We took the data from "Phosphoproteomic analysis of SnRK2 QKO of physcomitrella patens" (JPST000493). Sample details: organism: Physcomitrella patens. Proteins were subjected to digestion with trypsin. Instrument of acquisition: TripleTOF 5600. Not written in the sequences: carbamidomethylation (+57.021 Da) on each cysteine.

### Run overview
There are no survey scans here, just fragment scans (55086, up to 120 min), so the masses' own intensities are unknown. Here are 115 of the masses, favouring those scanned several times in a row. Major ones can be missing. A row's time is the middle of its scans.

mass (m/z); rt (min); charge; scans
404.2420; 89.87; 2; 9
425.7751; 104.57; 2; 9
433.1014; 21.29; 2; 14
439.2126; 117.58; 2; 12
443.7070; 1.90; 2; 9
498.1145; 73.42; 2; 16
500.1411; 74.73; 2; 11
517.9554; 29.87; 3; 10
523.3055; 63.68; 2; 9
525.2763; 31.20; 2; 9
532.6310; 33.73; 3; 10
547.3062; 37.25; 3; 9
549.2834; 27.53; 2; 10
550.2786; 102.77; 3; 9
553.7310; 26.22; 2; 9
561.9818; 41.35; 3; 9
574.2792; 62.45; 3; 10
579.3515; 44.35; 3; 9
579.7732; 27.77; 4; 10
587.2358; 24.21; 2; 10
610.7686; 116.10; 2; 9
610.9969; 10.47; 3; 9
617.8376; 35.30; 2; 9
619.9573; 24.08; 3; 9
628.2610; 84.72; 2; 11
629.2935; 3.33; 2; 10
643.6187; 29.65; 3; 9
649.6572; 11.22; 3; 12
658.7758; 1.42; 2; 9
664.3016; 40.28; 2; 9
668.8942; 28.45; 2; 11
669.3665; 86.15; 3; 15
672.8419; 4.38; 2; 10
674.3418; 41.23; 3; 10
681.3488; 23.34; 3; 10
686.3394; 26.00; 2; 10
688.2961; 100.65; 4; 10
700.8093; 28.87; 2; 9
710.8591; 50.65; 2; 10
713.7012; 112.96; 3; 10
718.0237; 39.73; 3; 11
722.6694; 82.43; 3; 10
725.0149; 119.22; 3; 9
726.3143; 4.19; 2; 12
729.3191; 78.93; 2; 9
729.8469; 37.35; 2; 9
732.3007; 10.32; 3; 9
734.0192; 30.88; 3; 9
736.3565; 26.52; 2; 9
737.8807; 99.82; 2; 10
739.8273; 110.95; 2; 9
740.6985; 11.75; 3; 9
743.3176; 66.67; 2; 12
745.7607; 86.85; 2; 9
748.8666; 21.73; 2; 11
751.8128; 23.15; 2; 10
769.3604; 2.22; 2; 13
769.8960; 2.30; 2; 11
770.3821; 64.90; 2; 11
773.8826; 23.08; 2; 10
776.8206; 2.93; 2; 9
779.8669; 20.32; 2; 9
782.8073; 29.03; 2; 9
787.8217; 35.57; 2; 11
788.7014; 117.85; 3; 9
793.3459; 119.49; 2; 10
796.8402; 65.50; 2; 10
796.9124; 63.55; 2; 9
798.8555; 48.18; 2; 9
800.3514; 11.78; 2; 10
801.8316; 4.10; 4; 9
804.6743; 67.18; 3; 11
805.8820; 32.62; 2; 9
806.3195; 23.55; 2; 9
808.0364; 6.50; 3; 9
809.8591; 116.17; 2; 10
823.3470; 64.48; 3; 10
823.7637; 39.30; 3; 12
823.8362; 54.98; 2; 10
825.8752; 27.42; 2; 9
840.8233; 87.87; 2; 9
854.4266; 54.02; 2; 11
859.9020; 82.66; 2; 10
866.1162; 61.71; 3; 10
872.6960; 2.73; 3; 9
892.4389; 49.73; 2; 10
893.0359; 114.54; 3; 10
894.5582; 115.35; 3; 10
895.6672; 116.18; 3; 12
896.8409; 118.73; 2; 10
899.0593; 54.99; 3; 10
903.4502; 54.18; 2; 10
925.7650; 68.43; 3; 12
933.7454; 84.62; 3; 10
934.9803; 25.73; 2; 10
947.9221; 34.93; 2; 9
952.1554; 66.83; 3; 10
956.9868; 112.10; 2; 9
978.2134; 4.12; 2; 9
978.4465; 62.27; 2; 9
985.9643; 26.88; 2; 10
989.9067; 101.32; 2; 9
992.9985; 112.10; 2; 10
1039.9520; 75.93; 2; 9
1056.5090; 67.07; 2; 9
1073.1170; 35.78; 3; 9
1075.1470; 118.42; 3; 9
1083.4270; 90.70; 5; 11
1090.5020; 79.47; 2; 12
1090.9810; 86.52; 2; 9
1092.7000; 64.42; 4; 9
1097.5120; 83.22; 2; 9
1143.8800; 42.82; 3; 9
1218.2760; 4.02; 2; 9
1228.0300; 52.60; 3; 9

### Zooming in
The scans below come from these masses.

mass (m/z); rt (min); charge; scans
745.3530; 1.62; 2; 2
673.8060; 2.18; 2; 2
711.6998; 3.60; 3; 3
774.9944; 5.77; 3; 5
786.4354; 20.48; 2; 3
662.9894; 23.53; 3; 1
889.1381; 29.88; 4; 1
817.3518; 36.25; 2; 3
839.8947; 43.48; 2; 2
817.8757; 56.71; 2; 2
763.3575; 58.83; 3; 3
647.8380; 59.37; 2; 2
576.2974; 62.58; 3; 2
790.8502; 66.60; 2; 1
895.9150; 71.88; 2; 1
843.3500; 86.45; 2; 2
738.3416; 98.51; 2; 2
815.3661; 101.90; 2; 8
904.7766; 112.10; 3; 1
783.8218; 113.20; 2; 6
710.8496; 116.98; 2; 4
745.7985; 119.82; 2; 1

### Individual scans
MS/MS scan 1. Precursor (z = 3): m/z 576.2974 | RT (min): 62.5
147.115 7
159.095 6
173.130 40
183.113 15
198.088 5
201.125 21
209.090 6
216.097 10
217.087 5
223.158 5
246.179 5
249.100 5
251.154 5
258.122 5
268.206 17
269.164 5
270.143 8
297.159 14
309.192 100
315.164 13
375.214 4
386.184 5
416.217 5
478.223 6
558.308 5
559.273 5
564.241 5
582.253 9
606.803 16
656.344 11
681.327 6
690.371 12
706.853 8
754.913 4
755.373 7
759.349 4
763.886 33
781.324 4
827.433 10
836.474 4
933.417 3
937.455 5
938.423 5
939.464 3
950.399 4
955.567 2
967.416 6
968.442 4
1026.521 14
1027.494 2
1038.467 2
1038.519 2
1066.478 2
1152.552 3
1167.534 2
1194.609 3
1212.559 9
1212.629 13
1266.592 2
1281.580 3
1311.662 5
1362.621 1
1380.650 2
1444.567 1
Interpretation: SLNTVWAQHLSDEVK
Assignment confidence: confident
Identified fragments:
- y1, 147.115
- y2, 246.179
- y6, 690.371
- y7, 827.433
- y9, 1026.521
- y10++, 606.803
- y11, 1311.662
- y11++, 656.344
- y12++, 706.853
- y13++, 763.886
- b2, 201.125
- b3, 315.164
- b4, 416.217
- y5-H2O, 559.273
- y10-H2O, 1194.609
- b2-H2O, 183.113
- b3-H2O, 297.159
- b7-NH3, 755.373
- a2, 173.130
- internal NT-H2O, 198.088
- internal NT, 216.097
- internal WA, 258.122
- internal WAQ, 386.184

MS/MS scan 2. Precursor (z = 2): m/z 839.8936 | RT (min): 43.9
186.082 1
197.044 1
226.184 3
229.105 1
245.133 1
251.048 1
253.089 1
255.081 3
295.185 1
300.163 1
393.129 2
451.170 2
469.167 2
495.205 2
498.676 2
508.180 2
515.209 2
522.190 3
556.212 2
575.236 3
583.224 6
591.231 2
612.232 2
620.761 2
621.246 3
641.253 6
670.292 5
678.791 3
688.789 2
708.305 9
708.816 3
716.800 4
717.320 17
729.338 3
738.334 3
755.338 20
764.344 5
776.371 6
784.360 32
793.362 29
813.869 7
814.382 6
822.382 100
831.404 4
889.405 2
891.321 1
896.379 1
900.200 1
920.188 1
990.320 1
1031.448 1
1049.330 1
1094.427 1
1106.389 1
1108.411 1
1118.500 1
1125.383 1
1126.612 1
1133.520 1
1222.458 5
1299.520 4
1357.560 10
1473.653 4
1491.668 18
Interpretation: unidentified

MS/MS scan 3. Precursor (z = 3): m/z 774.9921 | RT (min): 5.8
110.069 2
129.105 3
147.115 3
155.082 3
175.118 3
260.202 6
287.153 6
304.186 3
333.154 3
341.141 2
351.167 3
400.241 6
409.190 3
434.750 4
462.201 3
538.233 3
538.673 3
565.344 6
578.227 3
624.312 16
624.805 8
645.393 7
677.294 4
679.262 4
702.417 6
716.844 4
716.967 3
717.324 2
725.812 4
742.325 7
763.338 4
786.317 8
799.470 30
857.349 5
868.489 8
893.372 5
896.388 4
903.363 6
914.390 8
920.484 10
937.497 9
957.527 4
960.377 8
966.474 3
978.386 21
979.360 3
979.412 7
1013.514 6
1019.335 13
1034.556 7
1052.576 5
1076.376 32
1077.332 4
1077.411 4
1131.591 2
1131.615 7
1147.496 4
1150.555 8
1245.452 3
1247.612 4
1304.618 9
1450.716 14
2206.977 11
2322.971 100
Interpretation: S(ph)SSSM(ox)RESAGPPSS(ph)PGGSGALLK
Assignment confidence: doubtful
Could also be: SS(ph)SSM(ox)RESAGPPSS(ph)PGGSGALLK (doubtful); SSS(ph)SM(ox)RESAGPPSS(ph)PGGSGALLK (doubtful); SSSSM(ox)RES(ph)AGPPSS(ph)PGGSGALLK (doubtful)
Positional isomers that this scan does not fully resolve.
Identified fragments under the best match:
- y1, 147.115
- y7, 645.393
- y8, 702.417
- y9, 799.470
- y9++, 400.241
- y10, 966.474
- y12, 1150.555
- y13, 1247.612
- y13++, 624.312
- y14, 1304.618
- b9, 1019.335
- b10, 1076.376
- b13++, 679.262
- y10-H3PO4, 868.489
- y10-H3PO4++, 434.750
- y12-H3PO4, 1052.576
- b10-H3PO4, 978.386
- b11-H3PO4++, 538.233
- p-H3PO4+++, 742.325
- p, 2322.971

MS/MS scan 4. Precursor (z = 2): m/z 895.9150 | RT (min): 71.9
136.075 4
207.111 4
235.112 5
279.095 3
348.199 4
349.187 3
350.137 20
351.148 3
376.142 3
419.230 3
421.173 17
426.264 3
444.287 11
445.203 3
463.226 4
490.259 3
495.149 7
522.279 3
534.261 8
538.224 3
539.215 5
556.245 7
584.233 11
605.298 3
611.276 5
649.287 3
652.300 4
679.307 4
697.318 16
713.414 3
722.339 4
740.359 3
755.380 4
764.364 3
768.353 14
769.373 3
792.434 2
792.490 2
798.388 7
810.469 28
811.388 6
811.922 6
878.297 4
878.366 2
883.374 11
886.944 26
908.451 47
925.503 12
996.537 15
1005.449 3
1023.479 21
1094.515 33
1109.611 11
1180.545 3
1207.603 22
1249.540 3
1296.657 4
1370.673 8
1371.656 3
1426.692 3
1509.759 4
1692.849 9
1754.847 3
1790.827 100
Interpretation: AYDAYLADPSLS(ph)PSLK
Assignment confidence: fairly confident
Identified fragments:
- y4, 444.287
- y5, 611.276
- y7, 811.388
- y8, 908.451
- y9, 1023.479
- y10, 1094.515
- y11, 1207.603
- y12, 1370.673
- b2, 235.112
- b3, 350.137
- b4, 421.173
- b5, 584.233
- b6, 697.318
- b7, 768.353
- b8, 883.374
- b11, 1180.545
- y4-H2O, 426.264
- y7-H3PO4, 713.414
- y8-H3PO4, 810.469
- y9-H3PO4, 925.503
- y9-H2O, 1005.449
- y10-H3PO4, 996.537
- y11-H3PO4, 1109.611
- b6-H2O, 679.307
- a2, 207.111
- a5, 556.245
- a7, 740.359
- p, 1790.827
- internal AYLA, 419.230
- Imm-Y, 136.075

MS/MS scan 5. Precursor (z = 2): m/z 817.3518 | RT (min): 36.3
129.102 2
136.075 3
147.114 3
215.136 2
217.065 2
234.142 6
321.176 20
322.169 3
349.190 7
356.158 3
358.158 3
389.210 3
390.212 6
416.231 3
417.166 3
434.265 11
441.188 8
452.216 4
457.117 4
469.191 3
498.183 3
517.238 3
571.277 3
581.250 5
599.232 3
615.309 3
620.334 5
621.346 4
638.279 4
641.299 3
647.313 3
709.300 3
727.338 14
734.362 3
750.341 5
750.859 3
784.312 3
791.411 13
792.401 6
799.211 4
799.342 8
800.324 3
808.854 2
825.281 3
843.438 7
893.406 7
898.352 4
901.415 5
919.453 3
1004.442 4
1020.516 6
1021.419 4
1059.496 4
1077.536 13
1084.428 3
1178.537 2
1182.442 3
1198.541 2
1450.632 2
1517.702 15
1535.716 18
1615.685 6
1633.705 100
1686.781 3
Interpretation: ELS(ph)M(ox)GTQGNWLSSK
Assignment confidence: confident
Identified fragments:
- y1, 147.114
- y2, 234.142
- y3, 321.176
- y4, 434.265
- y5, 620.334
- y7, 791.411
- y8, 919.453
- y9, 1020.516
- y10, 1077.536
- y1-H2O, 129.102
- b7-H2O, 825.281
- b10-H2O, 1182.442
- a2, 215.136
- p, 1633.705

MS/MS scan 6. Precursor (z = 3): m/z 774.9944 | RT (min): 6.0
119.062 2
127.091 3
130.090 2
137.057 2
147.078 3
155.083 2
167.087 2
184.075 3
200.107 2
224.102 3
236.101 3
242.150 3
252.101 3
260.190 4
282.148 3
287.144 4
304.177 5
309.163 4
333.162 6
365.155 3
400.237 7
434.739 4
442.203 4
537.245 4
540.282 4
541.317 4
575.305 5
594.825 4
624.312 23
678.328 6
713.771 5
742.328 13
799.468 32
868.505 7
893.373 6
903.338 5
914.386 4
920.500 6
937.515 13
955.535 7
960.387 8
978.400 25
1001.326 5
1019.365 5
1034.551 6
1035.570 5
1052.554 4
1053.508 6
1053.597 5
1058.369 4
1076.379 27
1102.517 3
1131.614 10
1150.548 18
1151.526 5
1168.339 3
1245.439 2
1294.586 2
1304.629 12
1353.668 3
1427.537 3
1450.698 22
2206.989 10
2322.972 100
Interpretation: S(ph)SSSM(ox)RESAGPPSS(ph)PGGSGALLK
Assignment confidence: doubtful
Could also be: SS(ph)SSM(ox)RESAGPPSS(ph)PGGSGALLK (doubtful); SSS(ph)SM(ox)RESAGPPSS(ph)PGGSGALLK (doubtful); SSSS(ph)M(ox)RESAGPPSS(ph)PGGSGALLK (doubtful)
Positional isomers that this scan does not fully resolve.
Identified fragments under the best match:
- y9, 799.468
- y9++, 400.237
- y11, 1053.508
- y12, 1150.548
- y13++, 624.312
- y14, 1304.629
- b9, 1019.365
- b10, 1076.379
- y10-H3PO4, 868.505
- y11-H3PO4, 955.535
- y12-H3PO4, 1052.554
- b9-H2O, 1001.326
- b10-H3PO4, 978.400
- b10-H2O, 1058.369
- b14-H3PO4++, 713.771
- p-H3PO4+++, 742.328
- p, 2322.972
- internal GAL, 242.150
- internal PPS, 282.148

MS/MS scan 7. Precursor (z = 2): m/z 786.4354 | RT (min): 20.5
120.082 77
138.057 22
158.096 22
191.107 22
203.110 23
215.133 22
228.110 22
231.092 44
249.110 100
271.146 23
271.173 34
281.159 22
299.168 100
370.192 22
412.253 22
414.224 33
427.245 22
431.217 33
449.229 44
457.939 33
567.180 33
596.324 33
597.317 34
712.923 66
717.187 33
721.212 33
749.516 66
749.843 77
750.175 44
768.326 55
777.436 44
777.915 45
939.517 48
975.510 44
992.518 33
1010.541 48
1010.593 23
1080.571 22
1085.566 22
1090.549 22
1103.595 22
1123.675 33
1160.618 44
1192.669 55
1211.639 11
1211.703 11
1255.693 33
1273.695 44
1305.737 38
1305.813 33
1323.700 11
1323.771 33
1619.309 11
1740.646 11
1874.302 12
Interpretation: NALLGGALTGAALSLTE
Assignment confidence: fairly confident
Identified fragments:
- y2, 249.110
- y4, 449.229
- y12, 1103.595
- y13, 1160.618
- y14, 1273.695
- b3, 299.168
- b4, 412.253
- b11, 939.517
- b15, 1323.771
- y4-H2O, 431.217
- y12-H2O, 1085.566
- y14-H2O, 1255.693
- b3-H2O, 281.159
- b14-H2O, 1192.669
- b15-H2O, 1305.737
- a3, 271.173
- p-H2O++, 777.436
- p-NH3++, 777.915

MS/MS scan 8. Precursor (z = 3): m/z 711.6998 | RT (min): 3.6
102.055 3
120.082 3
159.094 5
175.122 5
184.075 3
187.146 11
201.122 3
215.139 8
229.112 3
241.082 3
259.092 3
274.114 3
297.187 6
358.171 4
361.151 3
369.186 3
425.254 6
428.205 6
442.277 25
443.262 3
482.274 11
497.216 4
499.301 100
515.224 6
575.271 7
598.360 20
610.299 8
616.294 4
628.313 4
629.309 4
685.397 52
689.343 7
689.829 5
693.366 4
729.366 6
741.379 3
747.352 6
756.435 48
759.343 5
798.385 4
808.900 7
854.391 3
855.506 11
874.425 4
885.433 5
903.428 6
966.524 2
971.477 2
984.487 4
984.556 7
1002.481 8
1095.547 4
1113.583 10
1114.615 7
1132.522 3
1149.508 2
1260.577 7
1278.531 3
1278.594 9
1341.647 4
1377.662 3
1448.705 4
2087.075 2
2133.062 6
Interpretation: TLSSWATSSVEEVASVGPGIR
Assignment confidence: confident
Identified fragments:
- y1, 175.122
- y4, 442.277
- y5, 499.301
- y6, 598.360
- y7, 685.397
- y8, 756.435
- y9, 855.506
- y10, 984.556
- y11, 1113.583
- b2, 215.139
- b12, 1278.594
- b13, 1377.662
- b14, 1448.705
- y4-NH3, 425.254
- y5-NH3, 482.274
- y10-H2O, 966.524
- b6-H2O, 628.313
- b7-H2O, 729.366
- b9-H2O, 903.428
- b10-H2O, 1002.481
- b12-H2O, 1260.577
- a2, 187.146
- internal LS, 201.122
- internal EE-H2O, 241.082
- internal EE, 259.092
- internal SSW, 361.151
- Imm-E, 102.055
- Imm-W, 159.094

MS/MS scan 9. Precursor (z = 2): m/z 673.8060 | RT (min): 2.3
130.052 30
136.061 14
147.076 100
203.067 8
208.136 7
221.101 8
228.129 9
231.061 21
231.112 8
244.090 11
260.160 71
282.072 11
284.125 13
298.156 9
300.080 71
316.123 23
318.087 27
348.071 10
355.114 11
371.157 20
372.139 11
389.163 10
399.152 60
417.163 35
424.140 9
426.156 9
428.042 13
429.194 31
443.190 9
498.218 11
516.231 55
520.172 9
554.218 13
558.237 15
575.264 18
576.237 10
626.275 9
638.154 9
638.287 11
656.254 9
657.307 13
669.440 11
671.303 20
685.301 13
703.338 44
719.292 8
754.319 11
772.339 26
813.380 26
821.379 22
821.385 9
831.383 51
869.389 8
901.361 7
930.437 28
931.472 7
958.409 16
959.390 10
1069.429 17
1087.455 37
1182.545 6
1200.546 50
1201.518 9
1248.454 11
Interpretation: DDSVVQQDAELQ
Assignment confidence: confident
Identified fragments:
- y1, 147.076
- y2, 260.160
- y5, 575.264
- y6, 703.338
- y7, 831.383
- y8, 930.437
- b2, 231.061
- b3, 318.087
- b4, 417.163
- b5, 516.231
- b7, 772.339
- b9, 958.409
- b10, 1087.455
- b11, 1200.546
- y1-NH3, 130.052
- y5-NH3, 558.237
- y7-H2O, 813.380
- b3-H2O, 300.080
- b4-H2O, 399.152
- b5-H2O, 498.218
- b6-H2O, 626.275
- b10-H2O, 1069.429
- b11-H2O, 1182.545
- a2, 203.067
- internal QD, 244.090
- internal DAEL, 429.194
- internal QQDA, 443.190

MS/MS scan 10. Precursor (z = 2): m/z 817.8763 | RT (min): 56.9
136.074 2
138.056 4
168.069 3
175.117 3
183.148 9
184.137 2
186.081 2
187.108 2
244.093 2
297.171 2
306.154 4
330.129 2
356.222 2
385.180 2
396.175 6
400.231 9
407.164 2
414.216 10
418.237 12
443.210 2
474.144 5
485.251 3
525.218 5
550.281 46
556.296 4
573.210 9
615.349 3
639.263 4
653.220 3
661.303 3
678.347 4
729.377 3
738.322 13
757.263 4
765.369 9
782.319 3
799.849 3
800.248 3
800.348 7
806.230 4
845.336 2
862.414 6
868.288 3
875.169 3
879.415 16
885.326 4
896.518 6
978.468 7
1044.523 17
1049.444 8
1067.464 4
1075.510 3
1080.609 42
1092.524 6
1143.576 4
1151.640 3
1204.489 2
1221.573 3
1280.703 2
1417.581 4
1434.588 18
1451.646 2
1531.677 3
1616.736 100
Interpretation: unidentified

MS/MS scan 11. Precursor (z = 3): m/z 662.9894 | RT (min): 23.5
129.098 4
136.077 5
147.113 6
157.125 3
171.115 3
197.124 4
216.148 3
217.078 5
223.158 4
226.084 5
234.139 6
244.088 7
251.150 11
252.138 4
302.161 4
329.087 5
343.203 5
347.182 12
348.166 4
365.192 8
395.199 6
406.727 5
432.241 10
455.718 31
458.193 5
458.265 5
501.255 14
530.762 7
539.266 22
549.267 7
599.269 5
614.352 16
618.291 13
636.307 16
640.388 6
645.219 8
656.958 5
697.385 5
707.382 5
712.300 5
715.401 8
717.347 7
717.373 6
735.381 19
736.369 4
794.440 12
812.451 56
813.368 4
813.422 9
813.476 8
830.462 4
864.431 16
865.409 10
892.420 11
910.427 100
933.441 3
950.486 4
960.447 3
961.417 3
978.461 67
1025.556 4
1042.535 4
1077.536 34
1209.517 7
Interpretation: HLNPSSVENVPTLS(ph)PTSK
Assignment confidence: confident
Identified fragments:
- y1, 147.113
- y4, 432.241
- y7, 813.368
- y8, 910.427
- y8++, 455.718
- b2, 251.150
- b3, 365.192
- b5, 549.267
- b6, 636.307
- b7, 735.381
- b8, 864.431
- b9, 978.461
- b10, 1077.536
- b10++, 539.266
- y6-H3PO4, 614.352
- y7-H3PO4, 715.401
- y8-H3PO4, 812.451
- y8-H2O, 892.420
- y8-H3PO4++, 406.727
- y10-H3PO4, 1025.556
- b3-H2O, 347.182
- b3-NH3, 348.166
- b6-H2O, 618.291
- b7-H2O, 717.373
- b9-H2O, 960.447
- b10-NH3++, 530.762
- a2, 223.158
- a7, 707.382

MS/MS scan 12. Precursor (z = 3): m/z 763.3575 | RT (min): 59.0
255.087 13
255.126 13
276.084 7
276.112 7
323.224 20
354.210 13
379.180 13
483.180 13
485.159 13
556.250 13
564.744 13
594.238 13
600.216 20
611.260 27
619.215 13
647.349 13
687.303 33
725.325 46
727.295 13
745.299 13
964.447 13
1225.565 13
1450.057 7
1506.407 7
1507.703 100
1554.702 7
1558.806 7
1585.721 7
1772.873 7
Interpretation: no peptide assigned

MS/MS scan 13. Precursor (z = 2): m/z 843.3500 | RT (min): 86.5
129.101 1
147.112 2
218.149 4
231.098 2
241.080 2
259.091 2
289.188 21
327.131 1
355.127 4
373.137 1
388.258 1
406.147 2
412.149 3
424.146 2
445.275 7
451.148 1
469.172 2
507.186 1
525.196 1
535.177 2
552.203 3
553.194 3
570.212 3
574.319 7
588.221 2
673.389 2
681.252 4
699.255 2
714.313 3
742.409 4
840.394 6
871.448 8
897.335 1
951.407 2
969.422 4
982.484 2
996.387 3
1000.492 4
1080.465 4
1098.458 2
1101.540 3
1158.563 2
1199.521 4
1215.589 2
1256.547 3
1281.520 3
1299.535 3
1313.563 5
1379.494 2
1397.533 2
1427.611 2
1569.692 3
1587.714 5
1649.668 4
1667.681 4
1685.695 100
Interpretation: EENGGTEES(ph)VEGVAAK
Assignment confidence: confident
Identified fragments:
- y1, 147.112
- y2, 218.149
- y3, 289.188
- y4, 388.258
- y5, 445.275
- y6, 574.319
- y7, 673.389
- y8, 840.394
- y9, 969.422
- y10, 1098.458
- y11, 1199.521
- y12, 1256.547
- y13, 1313.563
- y14, 1427.611
- y14++, 714.313
- b2, 259.091
- b3, 373.137
- b6, 588.221
- b13, 1397.533
- y1-H2O, 129.101
- y8-H3PO4, 742.409
- y9-H3PO4, 871.448
- y9-H2O, 951.407
- y10-H3PO4, 1000.492
- y10-H2O, 1080.465
- y11-H3PO4, 1101.540
- y12-H3PO4, 1158.563
- y13-H3PO4, 1215.589
- b2-H2O, 241.080
- b3-H2O, 355.127
- b4-H2O, 412.149
- b5-H2O, 469.172
- b6-H2O, 570.212
- b7-H2O, 699.255
- b13-H3PO4, 1299.535
- b13-H2O, 1379.494
- a2, 231.098
- p, 1685.695

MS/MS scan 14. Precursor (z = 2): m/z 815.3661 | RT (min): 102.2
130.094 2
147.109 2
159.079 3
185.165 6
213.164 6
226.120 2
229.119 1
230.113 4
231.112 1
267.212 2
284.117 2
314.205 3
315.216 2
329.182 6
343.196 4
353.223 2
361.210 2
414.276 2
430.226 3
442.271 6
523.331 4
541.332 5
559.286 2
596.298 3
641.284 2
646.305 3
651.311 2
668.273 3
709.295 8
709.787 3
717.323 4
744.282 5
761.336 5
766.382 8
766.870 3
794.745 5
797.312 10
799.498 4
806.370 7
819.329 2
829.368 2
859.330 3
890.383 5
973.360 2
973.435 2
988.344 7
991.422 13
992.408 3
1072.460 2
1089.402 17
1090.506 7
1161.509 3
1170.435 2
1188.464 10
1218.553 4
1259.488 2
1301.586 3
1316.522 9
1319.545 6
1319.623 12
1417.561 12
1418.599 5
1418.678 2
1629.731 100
Interpretation: IVTGAVTEDSES(ph)VDK
Assignment confidence: leaning
Could also be: IVTGAVTEDS(ph)ESVDK (doubtful)
Positional isomers that this scan does not fully resolve.
Identified fragments under the best match:
- y3, 361.210
- y6, 744.282
- y8, 988.344
- y9, 1089.402
- y10, 1188.464
- y11, 1259.488
- y12, 1316.522
- y13, 1417.561
- y13++, 709.295
- b2, 213.164
- b3, 314.205
- b5, 442.271
- b6, 541.332
- y3-H2O, 343.196
- y4-H3PO4, 430.226
- y6-H3PO4, 646.305
- y7-H3PO4, 761.336
- y8-H3PO4, 890.383
- y9-H3PO4, 991.422
- y10-H3PO4, 1090.506
- y10-H2O, 1170.435
- y11-H3PO4, 1161.509
- y12-H3PO4, 1218.553
- y14-H3PO4, 1418.678
- b4-H2O, 353.223
- b6-H2O, 523.331
- a2, 185.165
- p-H3PO4++, 766.382
- p-H2O++, 806.370
- p, 1629.731
- internal TGA, 230.113
- internal VTGA, 329.182

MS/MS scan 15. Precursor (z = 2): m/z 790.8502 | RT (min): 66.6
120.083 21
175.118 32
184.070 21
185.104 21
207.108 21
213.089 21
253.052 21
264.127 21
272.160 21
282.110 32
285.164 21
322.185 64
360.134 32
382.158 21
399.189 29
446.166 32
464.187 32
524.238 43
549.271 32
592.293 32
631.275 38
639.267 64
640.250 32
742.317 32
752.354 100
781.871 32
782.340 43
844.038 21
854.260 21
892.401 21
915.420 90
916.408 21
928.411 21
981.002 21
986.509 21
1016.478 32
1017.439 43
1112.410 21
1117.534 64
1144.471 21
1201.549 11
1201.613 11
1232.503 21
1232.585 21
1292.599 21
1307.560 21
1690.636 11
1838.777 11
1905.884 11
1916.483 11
Interpretation: GGSFDTTYLDSDFR
Assignment confidence: confident
Identified fragments:
- y1, 175.118
- y2, 322.185
- y4, 524.238
- y5, 639.267
- y6, 752.354
- y7, 915.420
- y8, 1016.478
- b11, 1144.471
- b3-H2O, 184.070
- b5-H2O, 446.166
- p-NH3++, 782.340
- Imm-F, 120.083

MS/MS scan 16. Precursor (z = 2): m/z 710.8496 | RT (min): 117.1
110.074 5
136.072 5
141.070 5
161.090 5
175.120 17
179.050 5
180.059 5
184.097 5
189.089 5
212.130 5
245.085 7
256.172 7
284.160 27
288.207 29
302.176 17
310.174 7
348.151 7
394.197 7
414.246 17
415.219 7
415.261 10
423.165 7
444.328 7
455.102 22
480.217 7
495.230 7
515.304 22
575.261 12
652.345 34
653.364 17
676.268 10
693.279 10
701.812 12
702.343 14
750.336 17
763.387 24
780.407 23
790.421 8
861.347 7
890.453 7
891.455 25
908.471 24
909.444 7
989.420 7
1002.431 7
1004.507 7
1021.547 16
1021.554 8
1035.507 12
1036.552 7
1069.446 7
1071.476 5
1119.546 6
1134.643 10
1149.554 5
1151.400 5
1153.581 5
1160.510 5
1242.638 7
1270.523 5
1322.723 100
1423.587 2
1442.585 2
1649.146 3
Interpretation: TSILQQHTGS(ph)LR
Assignment confidence: fairly confident
Could also be: TSILQQHT(ph)GSLR (doubtful)
Positional isomers that this scan does not fully resolve.
Identified fragments under the best match:
- y1, 175.120
- y2, 288.207
- y6, 750.336
- y9, 1119.546
- b2, 189.089
- b3, 302.176
- b4, 415.261
- y4-H3PO4, 414.246
- y5-H3PO4, 515.304
- y10-H3PO4, 1134.643
- b3-H2O, 284.160
- b6-H2O, 653.364
- p-NH3++, 702.343
- Imm-H, 110.074

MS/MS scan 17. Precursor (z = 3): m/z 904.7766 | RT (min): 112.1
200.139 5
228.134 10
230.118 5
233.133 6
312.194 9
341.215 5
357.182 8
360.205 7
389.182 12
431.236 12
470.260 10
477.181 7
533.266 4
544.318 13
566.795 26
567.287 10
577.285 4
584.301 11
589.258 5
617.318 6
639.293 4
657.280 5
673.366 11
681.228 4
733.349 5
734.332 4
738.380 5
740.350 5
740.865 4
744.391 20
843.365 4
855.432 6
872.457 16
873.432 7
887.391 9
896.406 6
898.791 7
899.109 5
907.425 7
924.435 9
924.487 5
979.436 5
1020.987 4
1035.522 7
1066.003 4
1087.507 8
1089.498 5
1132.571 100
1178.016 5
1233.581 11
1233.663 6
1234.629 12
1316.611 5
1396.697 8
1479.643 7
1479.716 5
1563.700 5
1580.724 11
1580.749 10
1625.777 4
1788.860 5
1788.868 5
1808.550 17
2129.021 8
Interpretation: NILENPGWYTQYTPYQAEIAQGR
Assignment confidence: confident
Identified fragments:
- y3, 360.205
- y4, 431.236
- y5, 544.318
- y6, 673.366
- y7, 744.391
- y8, 872.457
- y9, 1035.522
- y10, 1132.571
- y10++, 566.795
- y11++, 617.318
- y12, 1396.697
- y14, 1625.777
- y15, 1788.860
- y18, 2129.021
- b2, 228.134
- b3, 341.215
- b4, 470.260
- b5, 584.301
- b7, 738.380
- b9, 1087.507
- b11, 1316.611
- b12, 1479.716
- b13, 1580.749
- y8-NH3, 855.432
- y20-NH3++, 1178.016
- b5-NH3, 567.287
- b8-NH3, 907.425
- b13-NH3, 1563.700
- a2, 200.139
- p-NH3+++, 899.109
- internal PYQ, 389.182
- internal PYQAE, 589.258

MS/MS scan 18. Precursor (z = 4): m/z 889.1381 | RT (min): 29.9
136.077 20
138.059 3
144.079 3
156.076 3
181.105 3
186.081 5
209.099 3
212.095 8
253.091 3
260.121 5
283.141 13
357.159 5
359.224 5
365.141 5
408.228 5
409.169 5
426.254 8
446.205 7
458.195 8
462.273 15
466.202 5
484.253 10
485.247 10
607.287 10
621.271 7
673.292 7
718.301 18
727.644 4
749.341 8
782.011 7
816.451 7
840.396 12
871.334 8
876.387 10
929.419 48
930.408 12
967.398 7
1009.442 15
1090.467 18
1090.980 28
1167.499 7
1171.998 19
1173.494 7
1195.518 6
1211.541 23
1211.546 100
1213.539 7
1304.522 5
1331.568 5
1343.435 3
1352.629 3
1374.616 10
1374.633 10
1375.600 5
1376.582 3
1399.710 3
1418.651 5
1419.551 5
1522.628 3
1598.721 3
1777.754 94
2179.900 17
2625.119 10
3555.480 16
Interpretation: AHSSPPRGPSY(ph)NPSTGGTANYYPNAPNPYTSNH
Assignment confidence: leaning
Could also be: AHSS(ph)PPRGPSYNPSTGGTANYYPNAPNPYTSNH (doubtful); AHS(ph)SPPRGPSYNPSTGGTANYYPNAPNPYTSNH (doubtful)
Positional isomers that this scan does not fully resolve.
Identified fragments under the best match:
- y1, 156.076
- y4, 458.195
- y5, 621.271
- y8, 929.419
- y11, 1211.546
- y12, 1374.616
- b2, 209.099
- b12, 1331.568
- b21, 2179.900
- b21++, 1090.467
- b22++, 1171.998
- b25, 2625.119
- y2-NH3, 253.091
- b25-NH3++, 1304.522
- internal PNA, 283.141
- internal YPNA, 446.205
- Imm-Y, 136.077

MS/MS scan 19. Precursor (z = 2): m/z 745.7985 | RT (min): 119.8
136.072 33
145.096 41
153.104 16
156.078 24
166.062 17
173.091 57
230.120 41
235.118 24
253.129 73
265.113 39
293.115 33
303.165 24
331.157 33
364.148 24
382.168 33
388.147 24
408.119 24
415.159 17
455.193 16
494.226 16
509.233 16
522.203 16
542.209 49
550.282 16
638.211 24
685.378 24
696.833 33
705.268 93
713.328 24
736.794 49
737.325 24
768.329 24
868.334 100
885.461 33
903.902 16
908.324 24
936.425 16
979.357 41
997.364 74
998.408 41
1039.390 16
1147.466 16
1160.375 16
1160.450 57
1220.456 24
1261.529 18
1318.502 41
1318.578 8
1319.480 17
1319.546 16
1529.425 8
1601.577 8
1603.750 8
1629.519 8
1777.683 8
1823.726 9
Interpretation: TAGTYEYYCEPH
Assignment confidence: confident
Identified fragments:
- y1, 156.078
- y2, 253.129
- y3, 382.168
- y4, 542.209
- y5, 705.268
- y6, 868.334
- y7, 997.364
- y8, 1160.450
- y10, 1318.502
- b2, 173.091
- b4, 331.157
- b5, 494.226
- y2-H2O, 235.118
- y7-H2O, 979.357
- b7-H2O, 768.329
- b10-H2O, 1220.456
- a2, 145.096
- a4, 303.165
- p-H2O++, 736.794
- internal YE, 293.115

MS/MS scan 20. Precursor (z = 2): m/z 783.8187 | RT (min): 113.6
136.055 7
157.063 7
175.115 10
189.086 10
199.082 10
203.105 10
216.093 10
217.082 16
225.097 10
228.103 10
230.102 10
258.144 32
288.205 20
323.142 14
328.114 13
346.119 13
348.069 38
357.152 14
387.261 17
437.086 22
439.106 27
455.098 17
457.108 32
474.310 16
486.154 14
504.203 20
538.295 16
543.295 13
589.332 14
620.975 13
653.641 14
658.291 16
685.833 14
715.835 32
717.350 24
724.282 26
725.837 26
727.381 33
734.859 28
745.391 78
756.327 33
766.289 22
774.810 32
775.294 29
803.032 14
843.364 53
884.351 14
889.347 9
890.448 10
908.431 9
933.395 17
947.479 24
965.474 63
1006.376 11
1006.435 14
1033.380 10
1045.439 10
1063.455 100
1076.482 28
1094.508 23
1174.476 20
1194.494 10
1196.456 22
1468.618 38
Interpretation: ASSEEGYSS(ph)DSVLR
Assignment confidence: fairly confident
Could also be: ASSEEGYS(ph)SDSVLR (doubtful)
Positional isomers that this scan does not fully resolve.
Identified fragments under the best match:
- y2, 288.205
- y4, 474.310
- y5, 589.332
- y6, 756.327
- y7, 843.364
- y8, 1006.435
- y9, 1063.455
- b5, 504.203
- b7, 724.282
- y7-H3PO4, 745.391
- y8-H3PO4, 908.431
- y9-H3PO4, 965.474
- y9-H2O, 1045.439
- y10-H3PO4, 1094.508
- y10-H2O, 1174.476
- b3-H2O, 228.103
- p-H2O++, 774.810
- p-NH3++, 775.294
- internal SE, 217.082

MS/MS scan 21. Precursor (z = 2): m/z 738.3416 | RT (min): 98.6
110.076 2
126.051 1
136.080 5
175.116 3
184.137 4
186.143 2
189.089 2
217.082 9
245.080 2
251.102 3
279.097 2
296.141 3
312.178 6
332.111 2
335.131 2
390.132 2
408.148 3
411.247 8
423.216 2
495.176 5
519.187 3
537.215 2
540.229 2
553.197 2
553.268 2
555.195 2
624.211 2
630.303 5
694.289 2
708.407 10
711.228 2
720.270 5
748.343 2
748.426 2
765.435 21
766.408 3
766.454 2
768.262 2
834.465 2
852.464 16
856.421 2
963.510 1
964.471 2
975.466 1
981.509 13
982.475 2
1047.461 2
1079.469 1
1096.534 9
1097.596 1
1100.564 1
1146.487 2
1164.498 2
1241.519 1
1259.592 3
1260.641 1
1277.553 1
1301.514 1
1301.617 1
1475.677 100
Interpretation: SEYDESGPSIVHR
Assignment confidence: confident
Identified fragments:
- y1, 175.116
- y2, 312.178
- y3, 411.247
- y6, 708.407
- y7, 765.435
- y8, 852.464
- y9, 981.509
- y10, 1096.534
- y11, 1259.592
- y11++, 630.303
- b2, 217.082
- b4, 495.176
- b5, 624.211
- b7, 768.262
- b11, 1164.498
- y8-H2O, 834.465
- y9-H2O, 963.510
- y9-NH3, 964.471
- b11-H2O, 1146.487
- a2, 189.089
- p, 1475.677
- internal YD-CO, 251.102
- internal YD, 279.097

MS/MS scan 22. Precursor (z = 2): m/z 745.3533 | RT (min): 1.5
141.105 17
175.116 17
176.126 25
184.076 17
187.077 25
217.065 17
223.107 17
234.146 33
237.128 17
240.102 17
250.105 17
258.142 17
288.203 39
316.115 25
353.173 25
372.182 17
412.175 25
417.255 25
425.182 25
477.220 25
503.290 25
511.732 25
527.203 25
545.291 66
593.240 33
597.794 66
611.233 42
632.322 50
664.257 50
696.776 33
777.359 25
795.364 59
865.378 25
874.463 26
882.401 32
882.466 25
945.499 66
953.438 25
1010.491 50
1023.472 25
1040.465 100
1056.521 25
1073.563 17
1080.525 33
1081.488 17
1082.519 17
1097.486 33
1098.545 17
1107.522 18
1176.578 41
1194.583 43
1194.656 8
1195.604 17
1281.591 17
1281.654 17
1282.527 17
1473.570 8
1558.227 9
Interpretation: DAETQAELEVQEK
Assignment confidence: confident
Identified fragments:
- y4, 503.290
- y5, 632.322
- y7, 874.463
- y8, 945.499
- y9, 1073.563
- b2, 187.077
- b3, 316.115
- y2-H2O, 258.142
- y9-NH3, 1056.521

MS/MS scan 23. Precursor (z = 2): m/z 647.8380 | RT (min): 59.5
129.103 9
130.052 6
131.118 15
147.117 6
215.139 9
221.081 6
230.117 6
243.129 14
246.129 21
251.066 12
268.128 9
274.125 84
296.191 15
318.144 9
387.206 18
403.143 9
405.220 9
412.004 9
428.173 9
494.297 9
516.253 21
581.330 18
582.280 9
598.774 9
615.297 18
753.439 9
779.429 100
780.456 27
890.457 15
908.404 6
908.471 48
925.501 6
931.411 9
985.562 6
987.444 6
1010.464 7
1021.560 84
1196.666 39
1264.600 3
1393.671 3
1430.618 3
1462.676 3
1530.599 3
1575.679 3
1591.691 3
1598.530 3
Interpretation: LCLEPTSFTVK
Assignment confidence: confident
Identified fragments:
- y4, 494.297
- y5, 581.330
- y7, 779.429
- y8, 908.471
- y9, 1021.560
- b2, 274.125
- b3, 387.206
- b4, 516.253
- y1-H2O, 129.103
- y8-H2O, 890.457
- a2, 246.129

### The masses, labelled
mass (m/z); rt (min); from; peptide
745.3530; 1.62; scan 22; DAETQAELEVQEK
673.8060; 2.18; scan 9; DDSVVQQDAELQ
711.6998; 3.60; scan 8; TLSSWATSSVEEVASVGPGIR
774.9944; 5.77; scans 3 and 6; S(ph)SSSM(ox)RESAGPPSS(ph)PGGSGALLK (only a guess)
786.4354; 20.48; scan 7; NALLGGALTGAALSLTE
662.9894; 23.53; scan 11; HLNPSSVENVPTLS(ph)PTSK
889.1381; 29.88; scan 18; AHSSPPRGPSY(ph)NPSTGGTANYYPNAPNPYTSNH (site uncertain)
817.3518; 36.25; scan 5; ELS(ph)M(ox)GTQGNWLSSK
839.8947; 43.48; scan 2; unknown
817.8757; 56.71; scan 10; unknown
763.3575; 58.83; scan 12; unknown
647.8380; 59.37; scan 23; LCLEPTSFTVK
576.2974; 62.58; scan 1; SLNTVWAQHLSDEVK
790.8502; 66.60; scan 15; GGSFDTTYLDSDFR
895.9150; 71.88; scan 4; AYDAYLADPSLS(ph)PSLK
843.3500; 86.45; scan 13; EENGGTEES(ph)VEGVAAK
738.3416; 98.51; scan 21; SEYDESGPSIVHR
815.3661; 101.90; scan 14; IVTGAVTEDSES(ph)VDK (site uncertain)
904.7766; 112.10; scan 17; NILENPGWYTQYTPYQAEIAQGR
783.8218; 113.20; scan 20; ASSEEGYSS(ph)DSVLR (site uncertain)
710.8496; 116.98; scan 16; TSILQQHTGS(ph)LR (site uncertain)
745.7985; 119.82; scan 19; TAGTYEYYCEPH